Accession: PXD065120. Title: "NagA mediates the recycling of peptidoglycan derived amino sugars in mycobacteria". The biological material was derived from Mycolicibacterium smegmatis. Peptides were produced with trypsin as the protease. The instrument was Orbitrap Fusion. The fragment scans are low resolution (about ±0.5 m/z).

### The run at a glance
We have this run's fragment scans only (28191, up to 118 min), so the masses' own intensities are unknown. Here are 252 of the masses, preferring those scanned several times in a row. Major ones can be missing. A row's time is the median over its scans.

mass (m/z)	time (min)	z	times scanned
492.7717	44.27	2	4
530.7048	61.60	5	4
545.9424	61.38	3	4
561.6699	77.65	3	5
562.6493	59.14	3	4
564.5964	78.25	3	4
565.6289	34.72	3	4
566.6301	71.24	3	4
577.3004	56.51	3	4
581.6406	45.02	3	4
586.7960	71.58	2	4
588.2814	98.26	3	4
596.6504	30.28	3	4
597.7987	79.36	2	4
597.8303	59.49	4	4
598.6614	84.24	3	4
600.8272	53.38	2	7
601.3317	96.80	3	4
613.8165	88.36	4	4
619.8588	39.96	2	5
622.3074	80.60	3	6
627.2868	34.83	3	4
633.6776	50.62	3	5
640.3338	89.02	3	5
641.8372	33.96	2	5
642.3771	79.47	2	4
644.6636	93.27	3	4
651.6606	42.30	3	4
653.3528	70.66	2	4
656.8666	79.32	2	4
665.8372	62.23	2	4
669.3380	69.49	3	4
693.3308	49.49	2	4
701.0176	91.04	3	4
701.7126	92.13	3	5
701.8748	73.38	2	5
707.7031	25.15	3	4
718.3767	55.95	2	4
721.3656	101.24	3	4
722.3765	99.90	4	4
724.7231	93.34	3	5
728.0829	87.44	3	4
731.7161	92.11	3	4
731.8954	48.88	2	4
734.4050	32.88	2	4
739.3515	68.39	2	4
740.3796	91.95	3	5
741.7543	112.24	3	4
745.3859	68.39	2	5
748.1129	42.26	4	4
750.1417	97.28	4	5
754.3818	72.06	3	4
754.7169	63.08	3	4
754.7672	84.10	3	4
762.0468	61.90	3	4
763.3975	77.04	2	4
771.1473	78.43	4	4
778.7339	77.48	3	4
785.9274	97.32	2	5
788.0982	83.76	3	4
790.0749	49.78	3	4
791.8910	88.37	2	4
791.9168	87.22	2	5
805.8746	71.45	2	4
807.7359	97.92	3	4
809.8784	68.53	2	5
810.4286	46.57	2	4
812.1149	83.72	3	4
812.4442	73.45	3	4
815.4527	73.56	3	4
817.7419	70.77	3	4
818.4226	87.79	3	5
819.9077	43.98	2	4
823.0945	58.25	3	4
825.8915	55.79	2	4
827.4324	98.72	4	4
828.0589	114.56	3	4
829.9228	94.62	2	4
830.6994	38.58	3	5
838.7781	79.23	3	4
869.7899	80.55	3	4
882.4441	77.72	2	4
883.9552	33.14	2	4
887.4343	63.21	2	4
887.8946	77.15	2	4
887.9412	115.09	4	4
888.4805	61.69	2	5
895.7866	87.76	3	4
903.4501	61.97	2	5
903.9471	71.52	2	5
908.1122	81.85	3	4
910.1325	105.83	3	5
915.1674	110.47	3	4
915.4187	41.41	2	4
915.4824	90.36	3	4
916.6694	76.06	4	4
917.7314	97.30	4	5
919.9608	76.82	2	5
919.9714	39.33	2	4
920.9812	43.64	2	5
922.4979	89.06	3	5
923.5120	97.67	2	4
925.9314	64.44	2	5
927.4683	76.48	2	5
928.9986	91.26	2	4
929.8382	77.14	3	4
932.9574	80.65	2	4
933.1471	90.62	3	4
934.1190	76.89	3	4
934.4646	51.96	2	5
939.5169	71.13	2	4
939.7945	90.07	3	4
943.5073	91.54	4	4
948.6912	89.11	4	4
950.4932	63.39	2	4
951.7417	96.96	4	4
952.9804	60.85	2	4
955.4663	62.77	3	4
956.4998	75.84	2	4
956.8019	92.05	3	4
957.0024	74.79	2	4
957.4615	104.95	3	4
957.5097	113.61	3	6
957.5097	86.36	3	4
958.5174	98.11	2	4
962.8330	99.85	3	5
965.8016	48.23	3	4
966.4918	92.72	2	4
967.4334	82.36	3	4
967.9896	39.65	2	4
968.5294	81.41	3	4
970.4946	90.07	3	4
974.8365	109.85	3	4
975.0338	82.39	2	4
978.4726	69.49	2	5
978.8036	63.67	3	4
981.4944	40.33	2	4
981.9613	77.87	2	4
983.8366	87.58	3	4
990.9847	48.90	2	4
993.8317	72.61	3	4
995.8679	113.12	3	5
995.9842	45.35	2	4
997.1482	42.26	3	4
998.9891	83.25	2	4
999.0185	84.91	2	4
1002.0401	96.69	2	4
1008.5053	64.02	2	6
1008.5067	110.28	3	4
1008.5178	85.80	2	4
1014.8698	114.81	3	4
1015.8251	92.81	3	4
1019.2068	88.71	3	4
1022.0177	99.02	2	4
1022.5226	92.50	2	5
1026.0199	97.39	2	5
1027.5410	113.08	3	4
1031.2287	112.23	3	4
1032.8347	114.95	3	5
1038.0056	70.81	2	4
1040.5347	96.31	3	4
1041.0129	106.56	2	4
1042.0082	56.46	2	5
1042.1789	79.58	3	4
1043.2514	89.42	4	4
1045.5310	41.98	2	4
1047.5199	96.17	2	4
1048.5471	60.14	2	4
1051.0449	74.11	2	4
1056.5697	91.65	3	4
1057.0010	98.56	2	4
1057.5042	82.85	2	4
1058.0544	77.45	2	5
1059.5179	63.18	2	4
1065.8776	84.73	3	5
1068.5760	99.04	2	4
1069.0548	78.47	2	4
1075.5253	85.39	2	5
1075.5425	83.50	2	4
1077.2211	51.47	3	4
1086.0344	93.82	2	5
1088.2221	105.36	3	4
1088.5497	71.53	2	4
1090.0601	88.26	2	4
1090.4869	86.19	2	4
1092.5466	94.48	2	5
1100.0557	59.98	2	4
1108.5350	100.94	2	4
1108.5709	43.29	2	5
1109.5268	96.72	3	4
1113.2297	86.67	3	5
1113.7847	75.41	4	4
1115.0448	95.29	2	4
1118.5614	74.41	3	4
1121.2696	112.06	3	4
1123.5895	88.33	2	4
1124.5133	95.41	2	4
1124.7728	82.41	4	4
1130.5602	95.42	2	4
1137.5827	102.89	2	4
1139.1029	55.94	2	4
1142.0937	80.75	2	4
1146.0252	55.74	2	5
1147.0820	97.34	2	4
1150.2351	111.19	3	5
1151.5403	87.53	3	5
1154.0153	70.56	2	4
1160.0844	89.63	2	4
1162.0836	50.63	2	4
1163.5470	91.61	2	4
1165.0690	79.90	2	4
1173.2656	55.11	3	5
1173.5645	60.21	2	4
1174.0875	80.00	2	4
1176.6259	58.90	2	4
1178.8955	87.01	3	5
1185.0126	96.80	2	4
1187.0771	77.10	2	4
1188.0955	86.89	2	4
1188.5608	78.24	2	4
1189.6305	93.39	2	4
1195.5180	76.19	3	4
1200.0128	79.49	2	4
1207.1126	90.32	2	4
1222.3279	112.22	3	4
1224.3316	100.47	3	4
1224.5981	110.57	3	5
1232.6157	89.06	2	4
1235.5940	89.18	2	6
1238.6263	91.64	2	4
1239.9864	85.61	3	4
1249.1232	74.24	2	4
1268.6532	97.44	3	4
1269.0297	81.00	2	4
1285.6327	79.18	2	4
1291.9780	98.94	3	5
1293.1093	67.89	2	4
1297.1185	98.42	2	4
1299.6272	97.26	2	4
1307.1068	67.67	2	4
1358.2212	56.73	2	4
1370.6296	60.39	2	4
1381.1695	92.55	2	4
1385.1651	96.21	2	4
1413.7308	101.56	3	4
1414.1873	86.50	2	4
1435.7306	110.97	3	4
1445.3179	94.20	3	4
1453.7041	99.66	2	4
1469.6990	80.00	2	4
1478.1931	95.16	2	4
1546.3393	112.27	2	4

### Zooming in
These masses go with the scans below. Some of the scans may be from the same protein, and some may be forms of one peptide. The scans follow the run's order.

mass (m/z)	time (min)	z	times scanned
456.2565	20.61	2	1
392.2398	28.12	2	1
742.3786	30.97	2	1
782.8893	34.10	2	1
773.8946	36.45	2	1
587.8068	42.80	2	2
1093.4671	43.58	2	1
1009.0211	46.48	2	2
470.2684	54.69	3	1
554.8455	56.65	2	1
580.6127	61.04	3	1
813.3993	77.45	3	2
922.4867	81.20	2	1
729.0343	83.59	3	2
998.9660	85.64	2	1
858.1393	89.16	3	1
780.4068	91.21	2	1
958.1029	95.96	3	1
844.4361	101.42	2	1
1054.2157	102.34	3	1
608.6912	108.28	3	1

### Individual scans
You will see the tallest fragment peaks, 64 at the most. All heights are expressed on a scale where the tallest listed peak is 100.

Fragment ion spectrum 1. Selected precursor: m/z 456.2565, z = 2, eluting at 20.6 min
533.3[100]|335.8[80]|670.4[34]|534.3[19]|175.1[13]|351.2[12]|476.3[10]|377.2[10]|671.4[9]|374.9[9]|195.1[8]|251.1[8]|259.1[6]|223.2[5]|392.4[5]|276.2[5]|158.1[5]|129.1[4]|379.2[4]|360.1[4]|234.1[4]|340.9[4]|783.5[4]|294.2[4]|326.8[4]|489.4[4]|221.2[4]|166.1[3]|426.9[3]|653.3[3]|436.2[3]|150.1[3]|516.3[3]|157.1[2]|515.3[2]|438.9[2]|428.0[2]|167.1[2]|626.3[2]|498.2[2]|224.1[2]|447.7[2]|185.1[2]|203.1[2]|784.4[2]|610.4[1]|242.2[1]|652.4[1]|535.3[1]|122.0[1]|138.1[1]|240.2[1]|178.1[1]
Assigned peaks: y1 = 175.1, y2 = 276.2, y3 = 377.2, y4 = 476.3, y5 = 533.3, y6 = 670.4, y6^2+ = 335.8, y7 = 783.5, y7^2+ = 392.4, b2 = 129.1, b4 = 379.2, b5 = 436.2, y1-H2O = 157.1, y1-NH3 = 158.1, y2-NH3 = 259.1, y5-H2O = 515.3, y5-NH3 = 516.3, y6-NH3 = 653.3, a4 = 351.2, y5 isotope = 534.3, y6 isotope = 671.4, y7 isotope = 784.4
Best hit: GALHGVTTR
Reliability: 0.99
Lower-ranked matches: none close
Protein: Xylulose kinase (xylB, I7G1I7)

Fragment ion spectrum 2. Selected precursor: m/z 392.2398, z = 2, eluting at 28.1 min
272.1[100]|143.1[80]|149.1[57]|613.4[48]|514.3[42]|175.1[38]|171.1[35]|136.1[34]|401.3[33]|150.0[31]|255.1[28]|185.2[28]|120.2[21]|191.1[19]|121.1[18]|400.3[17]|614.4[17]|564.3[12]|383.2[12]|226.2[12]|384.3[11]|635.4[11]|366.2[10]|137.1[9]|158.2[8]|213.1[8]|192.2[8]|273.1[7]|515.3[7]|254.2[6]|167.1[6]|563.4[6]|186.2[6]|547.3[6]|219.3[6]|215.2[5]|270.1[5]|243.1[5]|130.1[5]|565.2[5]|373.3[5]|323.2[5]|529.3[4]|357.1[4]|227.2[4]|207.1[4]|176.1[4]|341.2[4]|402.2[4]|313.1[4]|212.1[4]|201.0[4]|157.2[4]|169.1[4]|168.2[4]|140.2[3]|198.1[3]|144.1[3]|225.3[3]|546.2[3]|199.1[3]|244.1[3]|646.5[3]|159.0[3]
Assigned peaks: y1 = 175.1, y2 = 272.1, y3 = 401.3, y4 = 514.3, y5 = 613.4, b2 = 171.1, b3 = 270.1, y1-NH3 = 158.2, y2-H2O = 254.2, y2-NH3 = 255.1, a2 = 143.1, y3 isotope = 402.2, y4 isotope = 515.3, y5 isotope = 614.4
Best hit: AVVIEPR
Reliability: 0.99
Lower-ranked matches: none close
Protein: TobH protein (MSMEG_1835, A0QTG7)

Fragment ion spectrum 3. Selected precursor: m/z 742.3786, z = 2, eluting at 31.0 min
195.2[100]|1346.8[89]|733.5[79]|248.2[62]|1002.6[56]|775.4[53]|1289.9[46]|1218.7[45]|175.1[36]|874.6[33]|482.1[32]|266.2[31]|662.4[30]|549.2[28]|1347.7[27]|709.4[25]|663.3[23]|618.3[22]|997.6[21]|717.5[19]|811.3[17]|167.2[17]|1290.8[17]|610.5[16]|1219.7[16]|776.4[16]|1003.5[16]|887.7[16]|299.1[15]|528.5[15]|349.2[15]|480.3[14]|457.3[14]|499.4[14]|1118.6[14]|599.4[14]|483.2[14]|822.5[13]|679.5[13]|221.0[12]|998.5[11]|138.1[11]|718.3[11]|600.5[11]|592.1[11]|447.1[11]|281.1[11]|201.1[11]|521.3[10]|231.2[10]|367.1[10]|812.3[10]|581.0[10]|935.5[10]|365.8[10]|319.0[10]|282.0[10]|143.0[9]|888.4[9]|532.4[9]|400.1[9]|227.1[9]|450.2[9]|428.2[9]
Assigned peaks: y1 = 175.1, y5 = 549.2, y6 = 662.4, y7 = 775.4, y8 = 874.6, y9 = 1002.6, y11 = 1218.7, y12 = 1289.9, y13 = 1346.8, b2 = 195.2, b3 = 266.2, b4 = 367.1, b5 = 482.1, b7 = 709.4, b8 = 822.5, b9 = 935.5, b3-H2O = 248.2, b4-H2O = 349.2, a2 = 167.2, prec-H2O^2+ = 733.5, b5 isotope = 483.2, y7 isotope = 776.4, y9 isotope = 1003.5, y11 isotope = 1219.7, y12 isotope = 1290.8, y13 isotope = 1347.7
Best hit: HGATDQVLLSGTER
Reliability: 0.99
Lower-ranked matches: none close
Protein: Carboxyltransferase subunit of acetyl-CoA carboxylase (accD3, I7G8E8)

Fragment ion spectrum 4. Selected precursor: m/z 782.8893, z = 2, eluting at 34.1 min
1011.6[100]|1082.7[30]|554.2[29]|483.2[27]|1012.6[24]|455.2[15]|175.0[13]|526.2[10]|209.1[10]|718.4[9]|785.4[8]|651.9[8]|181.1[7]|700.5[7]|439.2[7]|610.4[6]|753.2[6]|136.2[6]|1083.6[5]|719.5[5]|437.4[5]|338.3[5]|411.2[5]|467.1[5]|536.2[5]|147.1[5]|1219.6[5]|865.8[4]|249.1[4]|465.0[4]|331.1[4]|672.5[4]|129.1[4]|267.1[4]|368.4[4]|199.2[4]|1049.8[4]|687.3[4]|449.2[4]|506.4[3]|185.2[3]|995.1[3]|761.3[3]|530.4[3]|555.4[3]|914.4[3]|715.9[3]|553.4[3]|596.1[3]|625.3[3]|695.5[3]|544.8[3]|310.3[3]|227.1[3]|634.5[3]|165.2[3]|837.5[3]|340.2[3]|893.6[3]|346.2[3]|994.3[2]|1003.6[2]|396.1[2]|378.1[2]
Assigned peaks: y1 = 175.0, y3 = 331.1, y5 = 530.4, y7 = 672.5, y8 = 785.4, y10 = 1011.6, y10^2+ = 506.4, y11 = 1082.7, y12 = 1219.6, y12^2+ = 610.4, b3 = 346.2, b4 = 483.2, b5 = 554.2, b5-H2O = 536.2, a4 = 455.2, a5 = 526.2, y10 isotope = 1012.6, y11 isotope = 1083.6
Best hit: DTEHAPELAAAQGVR
Reliability: 0.99
Lower-ranked matches: none close
Protein: Carboxyltransferase subunit of acetyl-CoA carboxylase (accD3, I7G8E8)

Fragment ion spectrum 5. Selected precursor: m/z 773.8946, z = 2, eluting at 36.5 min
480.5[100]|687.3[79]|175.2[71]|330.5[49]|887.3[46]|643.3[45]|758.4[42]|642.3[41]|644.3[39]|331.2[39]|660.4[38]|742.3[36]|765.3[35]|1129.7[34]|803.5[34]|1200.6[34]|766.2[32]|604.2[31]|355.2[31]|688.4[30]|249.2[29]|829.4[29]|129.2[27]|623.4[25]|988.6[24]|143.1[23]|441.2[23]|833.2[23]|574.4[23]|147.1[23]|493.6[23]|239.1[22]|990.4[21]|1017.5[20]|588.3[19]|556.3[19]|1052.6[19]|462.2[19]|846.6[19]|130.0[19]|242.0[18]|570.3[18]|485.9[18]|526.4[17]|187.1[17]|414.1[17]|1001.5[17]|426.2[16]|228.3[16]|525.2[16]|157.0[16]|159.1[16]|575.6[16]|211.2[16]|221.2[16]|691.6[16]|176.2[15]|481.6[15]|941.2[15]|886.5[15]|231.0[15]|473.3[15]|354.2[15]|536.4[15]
Assigned peaks: y1 = 175.2, y5 = 660.4, y7 = 846.6, y8^2+ = 480.5, b5 = 473.3, b6 = 588.3, b9 = 887.3, y1-H2O = 157.0, y7-NH3 = 829.4, b6-H2O = 570.3, a2 = 187.1, a4 = 331.2, prec-H2O^2+ = 765.3
Best hit: LTGSNDLADLRTDR
Reliability: 0.90
Lower-ranked matches: none close
Protein: Xylulose kinase (xylB, I7G1I7)

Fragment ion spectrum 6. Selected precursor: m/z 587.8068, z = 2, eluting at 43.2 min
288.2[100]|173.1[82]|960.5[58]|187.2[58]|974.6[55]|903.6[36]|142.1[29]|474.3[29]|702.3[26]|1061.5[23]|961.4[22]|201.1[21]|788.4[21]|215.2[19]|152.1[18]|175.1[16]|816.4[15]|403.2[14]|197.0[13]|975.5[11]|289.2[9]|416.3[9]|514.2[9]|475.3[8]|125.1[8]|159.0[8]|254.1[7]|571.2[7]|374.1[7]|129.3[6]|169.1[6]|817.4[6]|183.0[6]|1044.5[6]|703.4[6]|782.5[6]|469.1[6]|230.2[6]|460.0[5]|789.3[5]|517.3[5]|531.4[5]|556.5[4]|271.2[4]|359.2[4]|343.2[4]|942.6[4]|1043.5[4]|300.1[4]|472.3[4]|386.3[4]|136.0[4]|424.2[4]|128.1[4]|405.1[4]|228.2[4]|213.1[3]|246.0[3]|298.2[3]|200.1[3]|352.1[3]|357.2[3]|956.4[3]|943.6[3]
Against scan 5, the neutral mass is about 372.18 Da lighter. The peaks in common include scan 5's y1. Shifted by that mass: that scan's y5 to 288.2 (y2 here), y7 to 474.3 (y4 here).
Assigned peaks: y1 = 175.1, y2 = 288.2, y3 = 403.2, y4 = 474.3, y6 = 702.3, y7 = 816.4, y8 = 903.6, y9 = 960.5, y10 = 1061.5, y10^2+ = 531.4, b2 = 215.2, b4 = 359.2, y2-NH3 = 271.2, y3-NH3 = 386.3, y10-H2O = 1043.5, y10-NH3 = 1044.5, b2-H2O = 197.0, b6-NH3 = 571.2, a2 = 187.2, y4 isotope = 475.3, y6 isotope = 703.4, y7 isotope = 817.4, y9 isotope = 961.4
Best hit: LTGSNDLADLR
Reliability: 0.99
Lower-ranked matches: none close
Protein: Xylulose kinase (xylB, I7G1I7)

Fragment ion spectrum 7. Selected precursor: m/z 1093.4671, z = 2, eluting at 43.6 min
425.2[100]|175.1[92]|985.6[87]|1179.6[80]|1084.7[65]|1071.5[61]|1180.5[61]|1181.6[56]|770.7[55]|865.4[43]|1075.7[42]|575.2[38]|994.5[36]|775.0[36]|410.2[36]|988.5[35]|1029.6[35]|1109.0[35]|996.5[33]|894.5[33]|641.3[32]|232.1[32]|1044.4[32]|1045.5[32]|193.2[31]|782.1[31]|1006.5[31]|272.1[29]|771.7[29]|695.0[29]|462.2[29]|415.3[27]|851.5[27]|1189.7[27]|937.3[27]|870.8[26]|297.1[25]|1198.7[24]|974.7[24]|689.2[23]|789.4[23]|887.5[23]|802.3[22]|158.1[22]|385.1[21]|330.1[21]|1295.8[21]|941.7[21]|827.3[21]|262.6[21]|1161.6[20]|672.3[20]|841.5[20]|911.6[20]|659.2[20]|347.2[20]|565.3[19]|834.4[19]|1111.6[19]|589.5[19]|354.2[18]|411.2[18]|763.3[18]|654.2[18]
Assigned peaks: y1 = 175.1, y3 = 425.2, y5 = 641.3, y7 = 841.5, y9 = 1075.7, y11 = 1295.8, y18^2+ = 985.6, b5 = 575.2, b11 = 1111.6, b19^2+ = 1006.5, y1-NH3 = 158.1, prec-H2O^2+ = 1084.7
Best hit: TDRSDASGTGYFSAETDSYR
Reliability: 0.90
Lower-ranked matches: none close
Protein: Xylulose kinase (xylB, I7G1I7)

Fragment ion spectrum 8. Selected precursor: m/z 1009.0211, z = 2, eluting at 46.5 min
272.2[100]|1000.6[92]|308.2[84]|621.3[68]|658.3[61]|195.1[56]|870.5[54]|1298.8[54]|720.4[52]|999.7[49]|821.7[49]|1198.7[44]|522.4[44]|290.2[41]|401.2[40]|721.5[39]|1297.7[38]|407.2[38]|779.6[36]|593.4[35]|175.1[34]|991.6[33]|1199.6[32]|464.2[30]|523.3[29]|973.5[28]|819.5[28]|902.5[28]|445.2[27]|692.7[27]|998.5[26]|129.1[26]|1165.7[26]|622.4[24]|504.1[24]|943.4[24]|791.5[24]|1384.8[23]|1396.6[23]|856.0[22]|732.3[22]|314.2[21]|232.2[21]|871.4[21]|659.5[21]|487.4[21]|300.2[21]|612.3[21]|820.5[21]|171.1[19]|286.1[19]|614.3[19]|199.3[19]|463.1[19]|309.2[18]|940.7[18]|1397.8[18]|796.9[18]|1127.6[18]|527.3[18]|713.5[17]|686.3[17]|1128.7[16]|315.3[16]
Assigned peaks: y1 = 175.1, y2 = 272.2, y3 = 401.2, y6 = 658.3, y8 = 870.5, y9 = 998.5, y10 = 1127.6, y11 = 1198.7, y12 = 1297.7, y13 = 1396.6, y18^2+ = 940.7, b2 = 195.1, b3 = 308.2, b4 = 407.2, b5 = 522.4, b6 = 621.3, b7 = 720.4, b8 = 819.5, y15-H2O^2+ = 796.9, b3-H2O = 290.2, a6 = 593.4, a8 = 791.5, prec-H2O^2+ = 999.7, b6 isotope = 622.4, y6 isotope = 659.5, y8 isotope = 871.4, y11 isotope = 1199.6, y13 isotope = 1397.8
Best hit: HGIVDVVVAEKPDAADEPR
Reliability: 0.99
Lower-ranked matches: none close
Protein: Carboxyltransferase subunit of acetyl-CoA carboxylase (accD3, I7G8E8)

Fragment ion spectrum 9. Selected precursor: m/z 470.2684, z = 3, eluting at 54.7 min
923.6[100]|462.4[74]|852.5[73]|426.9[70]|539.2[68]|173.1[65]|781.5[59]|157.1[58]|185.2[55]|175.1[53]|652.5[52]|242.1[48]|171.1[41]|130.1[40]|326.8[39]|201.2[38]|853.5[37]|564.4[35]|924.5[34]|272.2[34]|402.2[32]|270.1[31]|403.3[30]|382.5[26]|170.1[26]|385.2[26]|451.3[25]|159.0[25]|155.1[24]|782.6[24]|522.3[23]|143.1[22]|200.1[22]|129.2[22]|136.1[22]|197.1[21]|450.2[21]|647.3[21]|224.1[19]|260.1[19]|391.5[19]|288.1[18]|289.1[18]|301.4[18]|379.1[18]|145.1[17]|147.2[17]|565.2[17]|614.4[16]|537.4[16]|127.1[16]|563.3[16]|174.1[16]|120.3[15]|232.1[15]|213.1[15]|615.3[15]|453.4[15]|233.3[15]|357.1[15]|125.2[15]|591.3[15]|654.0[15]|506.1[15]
Assigned peaks: y1 = 175.1, y2 = 288.1, y3 = 402.2, y4 = 539.2, y5 = 652.5, y5^2+ = 326.8, y6 = 781.5, y6^2+ = 391.5, y7 = 852.5, y7^2+ = 426.9, y8 = 923.6, y8^2+ = 462.4, b2 = 201.2, y1-H2O = 157.1, y3-NH3 = 385.2, y4-NH3 = 522.3, y8-H2O^2+ = 453.4, a2 = 173.1, y6 isotope = 782.6, y7 isotope = 853.5, y8 isotope = 924.5
Best hit: LSTAIAAELHNLR
Reliability: 0.99
Lower-ranked matches: none close
Protein: Carboxyltransferase subunit of acetyl-CoA carboxylase (accD3, I7G8E8)

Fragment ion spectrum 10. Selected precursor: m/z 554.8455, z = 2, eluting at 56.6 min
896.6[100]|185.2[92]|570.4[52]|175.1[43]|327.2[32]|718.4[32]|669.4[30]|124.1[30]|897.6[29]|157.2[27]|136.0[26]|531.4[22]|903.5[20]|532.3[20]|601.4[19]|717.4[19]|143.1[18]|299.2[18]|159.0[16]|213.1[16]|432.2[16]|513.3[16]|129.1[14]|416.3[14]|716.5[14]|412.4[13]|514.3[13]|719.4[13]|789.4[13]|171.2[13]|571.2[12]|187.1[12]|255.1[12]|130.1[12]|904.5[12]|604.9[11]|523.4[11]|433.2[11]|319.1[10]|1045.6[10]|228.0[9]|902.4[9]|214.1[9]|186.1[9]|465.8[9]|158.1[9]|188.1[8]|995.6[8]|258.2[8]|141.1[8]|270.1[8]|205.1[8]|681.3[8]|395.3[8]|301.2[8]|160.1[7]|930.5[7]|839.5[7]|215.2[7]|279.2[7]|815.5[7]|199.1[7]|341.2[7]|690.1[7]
Assigned peaks: y1 = 175.1, y4 = 416.3, y5 = 513.3, y6 = 570.4, y7 = 669.4, y9 = 839.5, y10 = 896.6, y11 = 995.6, b2 = 213.1, b4 = 327.2, y1-H2O = 157.2, y3-H2O = 341.2, a2 = 185.2, a4 = 299.2, a5 = 412.4, y6 isotope = 571.2, y10 isotope = 897.6
Best hit: IVGGLVGPGALR
Reliability: 0.99
Lower-ranked matches: none close
Protein: Carboxyltransferase subunit of acetyl-CoA carboxylase (accD3, I7G8E8)

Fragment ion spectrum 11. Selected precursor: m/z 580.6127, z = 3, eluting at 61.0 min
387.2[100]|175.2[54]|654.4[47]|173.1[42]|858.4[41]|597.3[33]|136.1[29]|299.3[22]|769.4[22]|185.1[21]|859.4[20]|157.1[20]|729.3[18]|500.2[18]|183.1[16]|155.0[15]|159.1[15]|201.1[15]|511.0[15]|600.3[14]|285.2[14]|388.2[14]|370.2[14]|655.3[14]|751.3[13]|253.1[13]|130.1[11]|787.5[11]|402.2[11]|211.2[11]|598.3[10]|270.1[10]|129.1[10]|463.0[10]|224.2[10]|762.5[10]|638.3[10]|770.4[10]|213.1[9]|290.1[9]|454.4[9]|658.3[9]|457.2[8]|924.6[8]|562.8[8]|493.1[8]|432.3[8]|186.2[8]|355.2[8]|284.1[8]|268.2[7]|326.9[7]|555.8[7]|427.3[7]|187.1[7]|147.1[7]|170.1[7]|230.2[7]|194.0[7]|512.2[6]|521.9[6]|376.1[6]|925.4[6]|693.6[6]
Assigned peaks: y1 = 175.2, y2 = 290.1, y3 = 387.2, y3^2+ = 194.0, y4 = 500.2, y5 = 597.3, y5^2+ = 299.3, y6 = 654.4, y7 = 769.4, b2 = 201.1, b5 = 600.3, b6 = 729.3, b7 = 858.4, y1-H2O = 157.1, y3-NH3 = 370.2, b2-H2O = 183.1, a2 = 173.1, a4 = 457.2, y3 isotope = 388.2, y5 isotope = 598.3, y6 isotope = 655.3, b7 isotope = 859.4
Best hit: SLFHDEEIDGPLPDR
Reliability: 0.99
Lower-ranked matches: none close
Protein: TobH protein (MSMEG_1835, A0QTG7)

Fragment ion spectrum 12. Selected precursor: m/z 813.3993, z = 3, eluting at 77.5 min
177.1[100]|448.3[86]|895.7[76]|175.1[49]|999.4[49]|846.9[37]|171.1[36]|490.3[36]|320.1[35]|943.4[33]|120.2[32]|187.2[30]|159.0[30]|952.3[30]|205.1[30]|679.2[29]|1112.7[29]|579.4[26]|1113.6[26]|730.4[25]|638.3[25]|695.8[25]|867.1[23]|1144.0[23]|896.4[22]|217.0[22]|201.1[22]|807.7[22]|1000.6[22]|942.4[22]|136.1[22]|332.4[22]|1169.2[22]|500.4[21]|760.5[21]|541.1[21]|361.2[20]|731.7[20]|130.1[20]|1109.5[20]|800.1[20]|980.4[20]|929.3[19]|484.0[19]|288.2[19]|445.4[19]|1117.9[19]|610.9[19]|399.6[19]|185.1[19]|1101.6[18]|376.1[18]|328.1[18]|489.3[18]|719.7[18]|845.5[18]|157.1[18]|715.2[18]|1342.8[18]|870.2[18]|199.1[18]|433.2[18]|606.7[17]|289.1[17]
Assigned peaks: y7 = 730.4, y8 = 845.5, y9 = 942.4, y10 = 999.4, y10^2+ = 500.4, y11 = 1112.7, y13 = 1342.8, y13^3+ = 448.3, y16^2+ = 867.1, y17^2+ = 895.7, y18^2+ = 952.3, y21^2+ = 1117.9, b2 = 205.1, b3 = 320.1, y1-NH3 = 130.1, b2-H2O = 187.2, a2 = 177.1, prec-H2O^3+ = 807.7, Imm-F = 120.2, Imm-Y = 136.1, y10 isotope = 1000.6, y11 isotope = 1113.6
Best hit: GFDSEIGLNYTELGPDGGRAELK
Reliability: 0.99
Lower-ranked matches: none close
Protein: Thioesterase superfamily protein (MSMEI_3543, I7GA35)

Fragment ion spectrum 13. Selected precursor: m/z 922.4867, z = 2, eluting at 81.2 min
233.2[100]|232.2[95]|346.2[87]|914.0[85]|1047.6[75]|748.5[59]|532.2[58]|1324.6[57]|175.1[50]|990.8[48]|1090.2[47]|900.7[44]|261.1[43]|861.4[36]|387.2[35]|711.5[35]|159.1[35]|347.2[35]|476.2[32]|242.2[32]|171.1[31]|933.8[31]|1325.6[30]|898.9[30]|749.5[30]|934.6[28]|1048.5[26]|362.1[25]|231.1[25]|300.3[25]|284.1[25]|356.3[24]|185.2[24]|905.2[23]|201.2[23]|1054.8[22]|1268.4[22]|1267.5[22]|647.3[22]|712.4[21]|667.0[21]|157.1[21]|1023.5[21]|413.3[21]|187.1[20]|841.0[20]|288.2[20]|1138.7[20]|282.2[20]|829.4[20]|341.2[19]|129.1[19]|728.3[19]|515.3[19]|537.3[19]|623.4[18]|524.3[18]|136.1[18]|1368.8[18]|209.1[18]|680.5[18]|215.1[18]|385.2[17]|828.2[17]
Assigned peaks: y1 = 175.1, y2 = 232.2, y4 = 476.2, b3 = 413.3, b11 = 1368.8, y1-H2O = 157.1, y2-NH3 = 215.1, a1 = 129.1, a3 = 385.2, Imm-W = 159.1
Best hit: RQQLWLITLTDEDGR
Reliability: 0.90
Lower-ranked matches: none close
Protein: Thioesterase superfamily protein (MSMEI_3543, I7GA35)

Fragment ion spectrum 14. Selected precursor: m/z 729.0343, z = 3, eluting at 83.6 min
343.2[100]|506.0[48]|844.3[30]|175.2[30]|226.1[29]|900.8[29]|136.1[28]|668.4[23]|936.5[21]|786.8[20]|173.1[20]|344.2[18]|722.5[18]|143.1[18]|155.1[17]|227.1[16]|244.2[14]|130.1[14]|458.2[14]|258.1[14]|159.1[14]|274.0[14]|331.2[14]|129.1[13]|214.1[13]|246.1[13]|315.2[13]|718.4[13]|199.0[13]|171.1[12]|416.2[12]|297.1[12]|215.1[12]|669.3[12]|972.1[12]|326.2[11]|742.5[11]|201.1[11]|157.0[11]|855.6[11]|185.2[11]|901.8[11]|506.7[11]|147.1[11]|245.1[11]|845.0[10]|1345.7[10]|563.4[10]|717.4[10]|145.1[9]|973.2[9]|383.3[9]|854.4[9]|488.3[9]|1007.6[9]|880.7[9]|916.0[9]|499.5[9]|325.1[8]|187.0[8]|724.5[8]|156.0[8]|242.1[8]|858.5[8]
Assigned peaks: y1 = 175.2, y2 = 246.1, y3 = 343.2, y4 = 458.2, y9^2+ = 506.0, y10^2+ = 563.4, y15^2+ = 844.3, y16^2+ = 900.8, y17^2+ = 936.5, b2 = 173.1, b3 = 244.2, b4 = 315.2, y3-NH3 = 326.2, b2-H2O = 155.1, b3-H2O = 226.1, b4-H2O = 297.1, b17-H2O^2+ = 855.6, a2 = 145.1
Best hit: ATAAALDEGLFDPLRADDPAR
Reliability: 0.99
Lower-ranked matches: none close
Protein: TobH protein (MSMEG_1835, A0QTG7)

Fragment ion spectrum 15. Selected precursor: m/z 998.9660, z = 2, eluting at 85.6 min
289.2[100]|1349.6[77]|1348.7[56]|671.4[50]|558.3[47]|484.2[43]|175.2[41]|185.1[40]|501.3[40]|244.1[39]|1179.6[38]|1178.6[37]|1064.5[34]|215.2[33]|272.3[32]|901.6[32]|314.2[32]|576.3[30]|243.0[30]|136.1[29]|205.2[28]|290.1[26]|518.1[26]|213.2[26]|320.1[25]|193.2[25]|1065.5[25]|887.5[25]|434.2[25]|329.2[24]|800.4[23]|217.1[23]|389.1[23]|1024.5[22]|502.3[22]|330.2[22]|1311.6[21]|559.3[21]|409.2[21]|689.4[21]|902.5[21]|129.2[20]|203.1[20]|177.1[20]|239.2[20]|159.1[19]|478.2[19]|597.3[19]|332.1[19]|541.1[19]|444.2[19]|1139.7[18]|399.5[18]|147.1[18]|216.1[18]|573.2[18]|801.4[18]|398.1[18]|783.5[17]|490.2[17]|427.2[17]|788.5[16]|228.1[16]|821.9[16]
Compared with scan 12, this peptide measures about 441.26 Da lighter. The peaks in common include that scan's b2 and b3. Moved by the same mass: scan 12's y7 to 289.2 (y3 here), y9 to 501.3 (y5 here), y10 to 558.3 (y6 here), y11 to 671.4 (y7 here), y13 to 901.6 (y9 here).
Assigned peaks: y1 = 175.2, y3 = 289.2, y5 = 501.3, y6 = 558.3, y7 = 671.4, y8 = 800.4, y9 = 901.6, y10 = 1064.5, y11 = 1178.6, y13 = 1348.7, b2 = 205.2, b3 = 320.1, y2-NH3 = 215.2, y5-NH3 = 484.2, y8-NH3 = 783.5, b4-H2O = 389.1, b5-H2O = 518.1, b11-H2O = 1179.6, a2 = 177.1, Imm-Y = 136.1, y6 isotope = 559.3, y9 isotope = 902.5, y10 isotope = 1065.5
Best hit: GFDSEIGLNYTELGPDGGR
Reliability: 0.99
Lower-ranked matches: none close
Protein: Thioesterase superfamily protein (MSMEI_3543, I7GA35)

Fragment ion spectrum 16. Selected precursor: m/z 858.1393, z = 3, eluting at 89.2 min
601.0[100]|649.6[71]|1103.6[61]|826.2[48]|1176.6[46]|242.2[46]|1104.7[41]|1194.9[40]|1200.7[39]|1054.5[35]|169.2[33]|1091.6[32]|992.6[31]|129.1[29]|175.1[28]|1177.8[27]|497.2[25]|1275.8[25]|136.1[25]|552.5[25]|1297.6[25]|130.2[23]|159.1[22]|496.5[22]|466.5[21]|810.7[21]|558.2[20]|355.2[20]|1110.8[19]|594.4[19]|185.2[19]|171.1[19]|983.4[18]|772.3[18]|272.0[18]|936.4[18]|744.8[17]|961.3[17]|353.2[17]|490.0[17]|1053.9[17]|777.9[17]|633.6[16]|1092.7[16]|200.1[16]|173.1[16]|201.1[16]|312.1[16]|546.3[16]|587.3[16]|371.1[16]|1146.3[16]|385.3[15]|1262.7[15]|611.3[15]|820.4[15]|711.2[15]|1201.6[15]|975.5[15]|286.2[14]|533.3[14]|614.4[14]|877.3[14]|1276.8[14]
Assigned peaks: y1 = 175.1, y6 = 558.2, y8 = 820.4, y11 = 1103.6, y11^2+ = 552.5, y12 = 1200.7, y12^2+ = 601.0, y13 = 1297.6, y13^2+ = 649.6, y19^2+ = 961.3, y20^2+ = 1054.5, y21^2+ = 1110.8, y22^2+ = 1146.3, y23^2+ = 1194.9, b2 = 185.2, b4 = 353.2, b11 = 1176.6, b12 = 1275.8, b17^2+ = 877.3, b21-H2O^2+ or b21-NH3^2+ = 1091.6, Imm-Y = 136.1, Imm-W = 159.1, y11 isotope = 1104.7, y12 isotope = 1201.6, b12 isotope = 1276.8
Best hit: IAPAIWGRPVDVPPPGEYVALGAAR
Reliability: 0.99
Lower-ranked matches: none close
Protein: Xylulose kinase (xylB, I7G1I7)

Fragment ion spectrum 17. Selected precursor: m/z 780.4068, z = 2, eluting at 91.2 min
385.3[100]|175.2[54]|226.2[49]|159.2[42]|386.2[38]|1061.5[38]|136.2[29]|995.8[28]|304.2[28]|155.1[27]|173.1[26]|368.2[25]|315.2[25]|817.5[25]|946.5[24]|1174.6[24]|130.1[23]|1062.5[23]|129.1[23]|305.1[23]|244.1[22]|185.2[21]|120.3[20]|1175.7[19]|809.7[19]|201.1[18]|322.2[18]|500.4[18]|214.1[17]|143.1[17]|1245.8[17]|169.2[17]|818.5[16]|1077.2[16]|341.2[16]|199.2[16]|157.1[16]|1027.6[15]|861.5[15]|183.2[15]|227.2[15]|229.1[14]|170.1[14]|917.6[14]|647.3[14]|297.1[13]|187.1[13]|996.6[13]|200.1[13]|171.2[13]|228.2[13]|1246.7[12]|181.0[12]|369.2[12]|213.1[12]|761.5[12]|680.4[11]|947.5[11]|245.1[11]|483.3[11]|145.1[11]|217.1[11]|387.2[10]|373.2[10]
Relative to scan 14, this peptide measures about 625.28 Da lighter. Recurring here: scan 14's b2, b3, b4 and y1.
Assigned peaks: y1 = 175.2, y3 = 385.3, y4 = 500.4, y5 = 647.3, y7 = 817.5, y8 = 946.5, y9 = 1061.5, y10 = 1174.6, y11 = 1245.8, b2 = 173.1, b3 = 244.1, b4 = 315.2, y1-H2O = 157.1, y4-NH3 = 483.3, b2-H2O = 155.1, b3-H2O = 226.2, b4-H2O = 297.1, a2 = 145.1, b5-H2O or y3-NH3 = 368.2, y7 isotope = 818.5, y8 isotope = 947.5, y9 isotope = 1062.5, y11 isotope = 1246.7
Best hit: ATAAALDEGLFDPLR
Reliability: 0.99
Lower-ranked matches: none close
Protein: TobH protein (MSMEG_1835, A0QTG7)

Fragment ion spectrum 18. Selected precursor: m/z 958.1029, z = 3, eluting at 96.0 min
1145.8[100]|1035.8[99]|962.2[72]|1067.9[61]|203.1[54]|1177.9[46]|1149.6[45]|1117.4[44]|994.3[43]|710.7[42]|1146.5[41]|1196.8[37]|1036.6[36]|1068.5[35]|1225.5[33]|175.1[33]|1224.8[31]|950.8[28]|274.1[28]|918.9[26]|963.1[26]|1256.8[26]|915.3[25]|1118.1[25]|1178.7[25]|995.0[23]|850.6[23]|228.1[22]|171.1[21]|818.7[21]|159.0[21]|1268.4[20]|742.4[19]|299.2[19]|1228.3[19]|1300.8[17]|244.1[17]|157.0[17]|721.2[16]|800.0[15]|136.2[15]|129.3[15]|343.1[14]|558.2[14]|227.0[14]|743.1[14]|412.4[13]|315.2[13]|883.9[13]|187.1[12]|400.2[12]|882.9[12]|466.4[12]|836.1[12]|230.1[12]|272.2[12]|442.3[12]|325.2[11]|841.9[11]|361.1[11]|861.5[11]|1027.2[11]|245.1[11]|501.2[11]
Assigned peaks: y1 = 175.1, y7 = 861.5, y12^2+ = 742.4, y13^2+ = 800.0, y14^2+ = 850.6, y15^2+ = 915.3, y16^2+ = 950.8, y17^2+ = 994.3, y18^2+ = 1067.9, y20^2+ = 1177.9, y21^2+ = 1228.3, y22^2+ = 1256.8, b2 = 203.1, b3 = 274.1, b4 = 361.1, y1-H2O = 157.0, b4-H2O = 343.1, b5-H2O = 400.2, b6-H2O = 501.2, b7-H2O = 558.2, b8-H2O = 721.2, Imm-Y = 136.2
Best hit: SDASGTGYFSAETDSYRTDLLELAM[Oxidation]R
Reliability: 0.99
Lower-ranked matches: none close
Protein: Xylulose kinase (xylB, I7G1I7)

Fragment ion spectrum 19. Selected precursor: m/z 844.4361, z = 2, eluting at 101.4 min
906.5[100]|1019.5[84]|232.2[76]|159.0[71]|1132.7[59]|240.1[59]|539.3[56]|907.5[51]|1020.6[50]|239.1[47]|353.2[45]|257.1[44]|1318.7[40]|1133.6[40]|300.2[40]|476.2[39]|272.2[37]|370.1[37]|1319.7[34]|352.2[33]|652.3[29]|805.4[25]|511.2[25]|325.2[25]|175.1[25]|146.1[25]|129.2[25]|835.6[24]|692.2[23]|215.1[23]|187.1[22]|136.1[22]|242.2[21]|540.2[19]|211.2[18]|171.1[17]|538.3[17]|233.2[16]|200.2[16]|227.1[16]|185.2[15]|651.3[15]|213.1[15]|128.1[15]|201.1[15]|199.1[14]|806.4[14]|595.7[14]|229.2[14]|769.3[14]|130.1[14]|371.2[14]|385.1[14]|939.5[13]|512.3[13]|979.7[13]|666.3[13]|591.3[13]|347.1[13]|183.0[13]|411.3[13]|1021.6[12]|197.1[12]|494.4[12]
Relative to scan 13, this peptide measures about 156.10 Da lighter. The peaks in common include scan 13's y1, y2 and y4. Shifted by that mass: that scan's b3 to 257.1 (b2 here).
Assigned peaks: y1 = 175.1, y2 = 232.2, y3 = 347.1, y4 = 476.2, y5 = 591.3, y6 = 692.2, y7 = 805.4, y8 = 906.5, y9 = 1019.5, y10 = 1132.7, y11 = 1318.7, b2 = 257.1, b3 = 370.1, y2-NH3 = 215.1, b2-H2O = 239.1, b2-NH3 = 240.1, b3-H2O = 352.2, b3-NH3 = 353.2, b4-H2O = 538.3, b4-NH3 = 539.3, b5-H2O = 651.3, b5-NH3 = 652.3, a2 = 229.2, prec-H2O^2+ = 835.6, Imm-W = 159.0, b4-NH3 isotope = 540.2, y7 isotope = 806.4, y8 isotope = 907.5, y9 isotope = 1020.6, y10 isotope = 1133.6, y11 isotope = 1319.7
Best hit: QQLWLITLTDEDGR
Reliability: 0.99
Lower-ranked matches: none close
Protein: Thioesterase superfamily protein (MSMEI_3543, I7GA35)

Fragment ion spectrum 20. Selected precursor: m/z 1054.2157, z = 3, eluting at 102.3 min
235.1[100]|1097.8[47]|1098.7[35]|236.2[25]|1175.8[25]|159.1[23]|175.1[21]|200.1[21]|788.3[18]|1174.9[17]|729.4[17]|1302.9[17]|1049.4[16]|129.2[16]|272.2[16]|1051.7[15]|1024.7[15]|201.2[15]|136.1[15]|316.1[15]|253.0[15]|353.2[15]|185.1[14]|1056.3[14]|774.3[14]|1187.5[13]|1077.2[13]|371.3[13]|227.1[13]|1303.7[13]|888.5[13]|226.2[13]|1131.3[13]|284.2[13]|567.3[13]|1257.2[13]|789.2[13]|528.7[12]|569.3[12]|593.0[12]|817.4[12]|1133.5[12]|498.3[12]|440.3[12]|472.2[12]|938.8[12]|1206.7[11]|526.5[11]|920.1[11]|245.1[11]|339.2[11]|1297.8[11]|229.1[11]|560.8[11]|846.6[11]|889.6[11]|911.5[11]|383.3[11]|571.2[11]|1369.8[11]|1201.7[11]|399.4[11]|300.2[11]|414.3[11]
Assigned peaks: y1 = 175.1, y2 = 272.2, y11 = 1097.8, y13 = 1297.8, y19^2+ = 938.8, b2 = 235.1, b8^2+ = 399.4, b17^2+ = 846.6, b25^2+ = 1201.7, b11^2+ or y5-H2O = 571.2, Imm-W = 159.1, y11 isotope = 1098.7
Best hit: HPTTGGVFASWGSLGHVTAAEPGALIGFLGPR
Reliability: 0.90
Lower-ranked matches: none close
Protein: Carboxyltransferase subunit of acetyl-CoA carboxylase (accD3, I7G8E8)

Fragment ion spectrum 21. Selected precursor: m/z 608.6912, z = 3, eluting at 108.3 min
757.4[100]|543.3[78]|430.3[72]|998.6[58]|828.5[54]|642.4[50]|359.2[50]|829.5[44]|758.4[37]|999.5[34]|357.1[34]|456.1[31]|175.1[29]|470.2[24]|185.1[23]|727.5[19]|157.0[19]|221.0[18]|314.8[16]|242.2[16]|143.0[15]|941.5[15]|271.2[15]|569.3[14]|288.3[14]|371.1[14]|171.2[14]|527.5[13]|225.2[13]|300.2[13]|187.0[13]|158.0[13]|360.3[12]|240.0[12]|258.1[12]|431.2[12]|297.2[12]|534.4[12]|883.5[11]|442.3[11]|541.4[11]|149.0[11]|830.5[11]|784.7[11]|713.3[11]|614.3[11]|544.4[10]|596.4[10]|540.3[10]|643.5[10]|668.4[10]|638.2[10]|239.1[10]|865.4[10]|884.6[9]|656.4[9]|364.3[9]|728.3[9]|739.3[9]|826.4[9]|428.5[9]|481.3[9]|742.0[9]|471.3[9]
Assigned peaks: y1 = 175.1, y2 = 288.3, y3 = 359.2, y4 = 430.3, y5 = 543.3, y6 = 642.4, y7 = 757.4, y8 = 828.5, y9 = 941.5, y10 = 998.6, b2 = 185.1, b3 = 242.2, b4 = 371.1, b5 = 470.2, b6 = 569.3, b7 = 656.4, b9 = 826.4, b10 = 883.5, b12^2+ = 534.4, b10^2+ or a5 = 442.3, b8 or y15^2+ = 727.5, y3 isotope = 360.3, y4 isotope = 431.2, y5 isotope = 544.4, y6 isotope = 643.5, y7 isotope = 758.4, y10 isotope = 999.5
Best hit: IAGEVVSAVGLADVLAALR
Reliability: 0.99
Lower-ranked matches: none close
Protein: TobH protein (MSMEG_1835, A0QTG7)

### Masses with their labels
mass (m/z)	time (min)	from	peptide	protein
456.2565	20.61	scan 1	GALHGVTTR	xylB
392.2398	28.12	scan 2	AVVIEPR	TobH protein (A0QTG7)
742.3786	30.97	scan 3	HGATDQVLLSGTER	accD3
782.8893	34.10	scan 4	DTEHAPELAAAQGVR	accD3
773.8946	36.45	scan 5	LTGSNDLADLRTDR	xylB
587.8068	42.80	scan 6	LTGSNDLADLR	xylB
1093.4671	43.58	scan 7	TDRSDASGTGYFSAETDSYR	xylB
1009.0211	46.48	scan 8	HGIVDVVVAEKPDAADEPR	accD3
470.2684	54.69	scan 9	LSTAIAAELHNLR	accD3
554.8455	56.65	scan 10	IVGGLVGPGALR	accD3
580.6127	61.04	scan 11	SLFHDEEIDGPLPDR	TobH protein (A0QTG7)
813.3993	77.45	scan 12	GFDSEIGLNYTELGPDGGRAELK	Thioesterase superfamily protein (I7GA35)
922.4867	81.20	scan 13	RQQLWLITLTDEDGR	Thioesterase superfamily protein (I7GA35)
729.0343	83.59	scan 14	ATAAALDEGLFDPLRADDPAR	TobH protein (A0QTG7)
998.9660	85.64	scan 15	GFDSEIGLNYTELGPDGGR	Thioesterase superfamily protein (I7GA35)
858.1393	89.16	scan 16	IAPAIWGRPVDVPPPGEYVALGAAR	xylB
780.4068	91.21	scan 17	ATAAALDEGLFDPLR	TobH protein (A0QTG7)
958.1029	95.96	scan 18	SDASGTGYFSAETDSYRTDLLELAM[Oxidation]R	xylB
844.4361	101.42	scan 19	QQLWLITLTDEDGR	Thioesterase superfamily protein (I7GA35)
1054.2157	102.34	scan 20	HPTTGGVFASWGSLGHVTAAEPGALIGFLGPR	accD3
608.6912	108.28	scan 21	IAGEVVSAVGLADVLAALR	TobH protein (A0QTG7)

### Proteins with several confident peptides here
- Scans 1, 5, 6, 7, 16 and 18: 6 peptides of Xylulose kinase (xylB, I7G1I7). These scans cover residues 157-196, 337-345 and 396-420 of its 465 residues.
- Scans 2, 11, 14, 17 and 21: 5 peptides of TobH protein (MSMEG_1835, A0QTG7). These scans cover residues 37-57, 147-153, 248-266 and 277-291 of its 360 residues.
- Scans 3, 4, 8, 9, 10 and 20: 6 peptides of Carboxyltransferase subunit of acetyl-CoA carboxylase (accD3, I7G8E8). These scans cover residues 144-175, 263-276, 302-313, 412-426, 433-451 and 457-469 of its 489 residues.
- Scans 12, 13, 15 and 19: 4 peptides of Thioesterase superfamily protein (MSMEI_3543, I7GA35). These scans cover residues 12-34 and 105-119 of its 135 residues.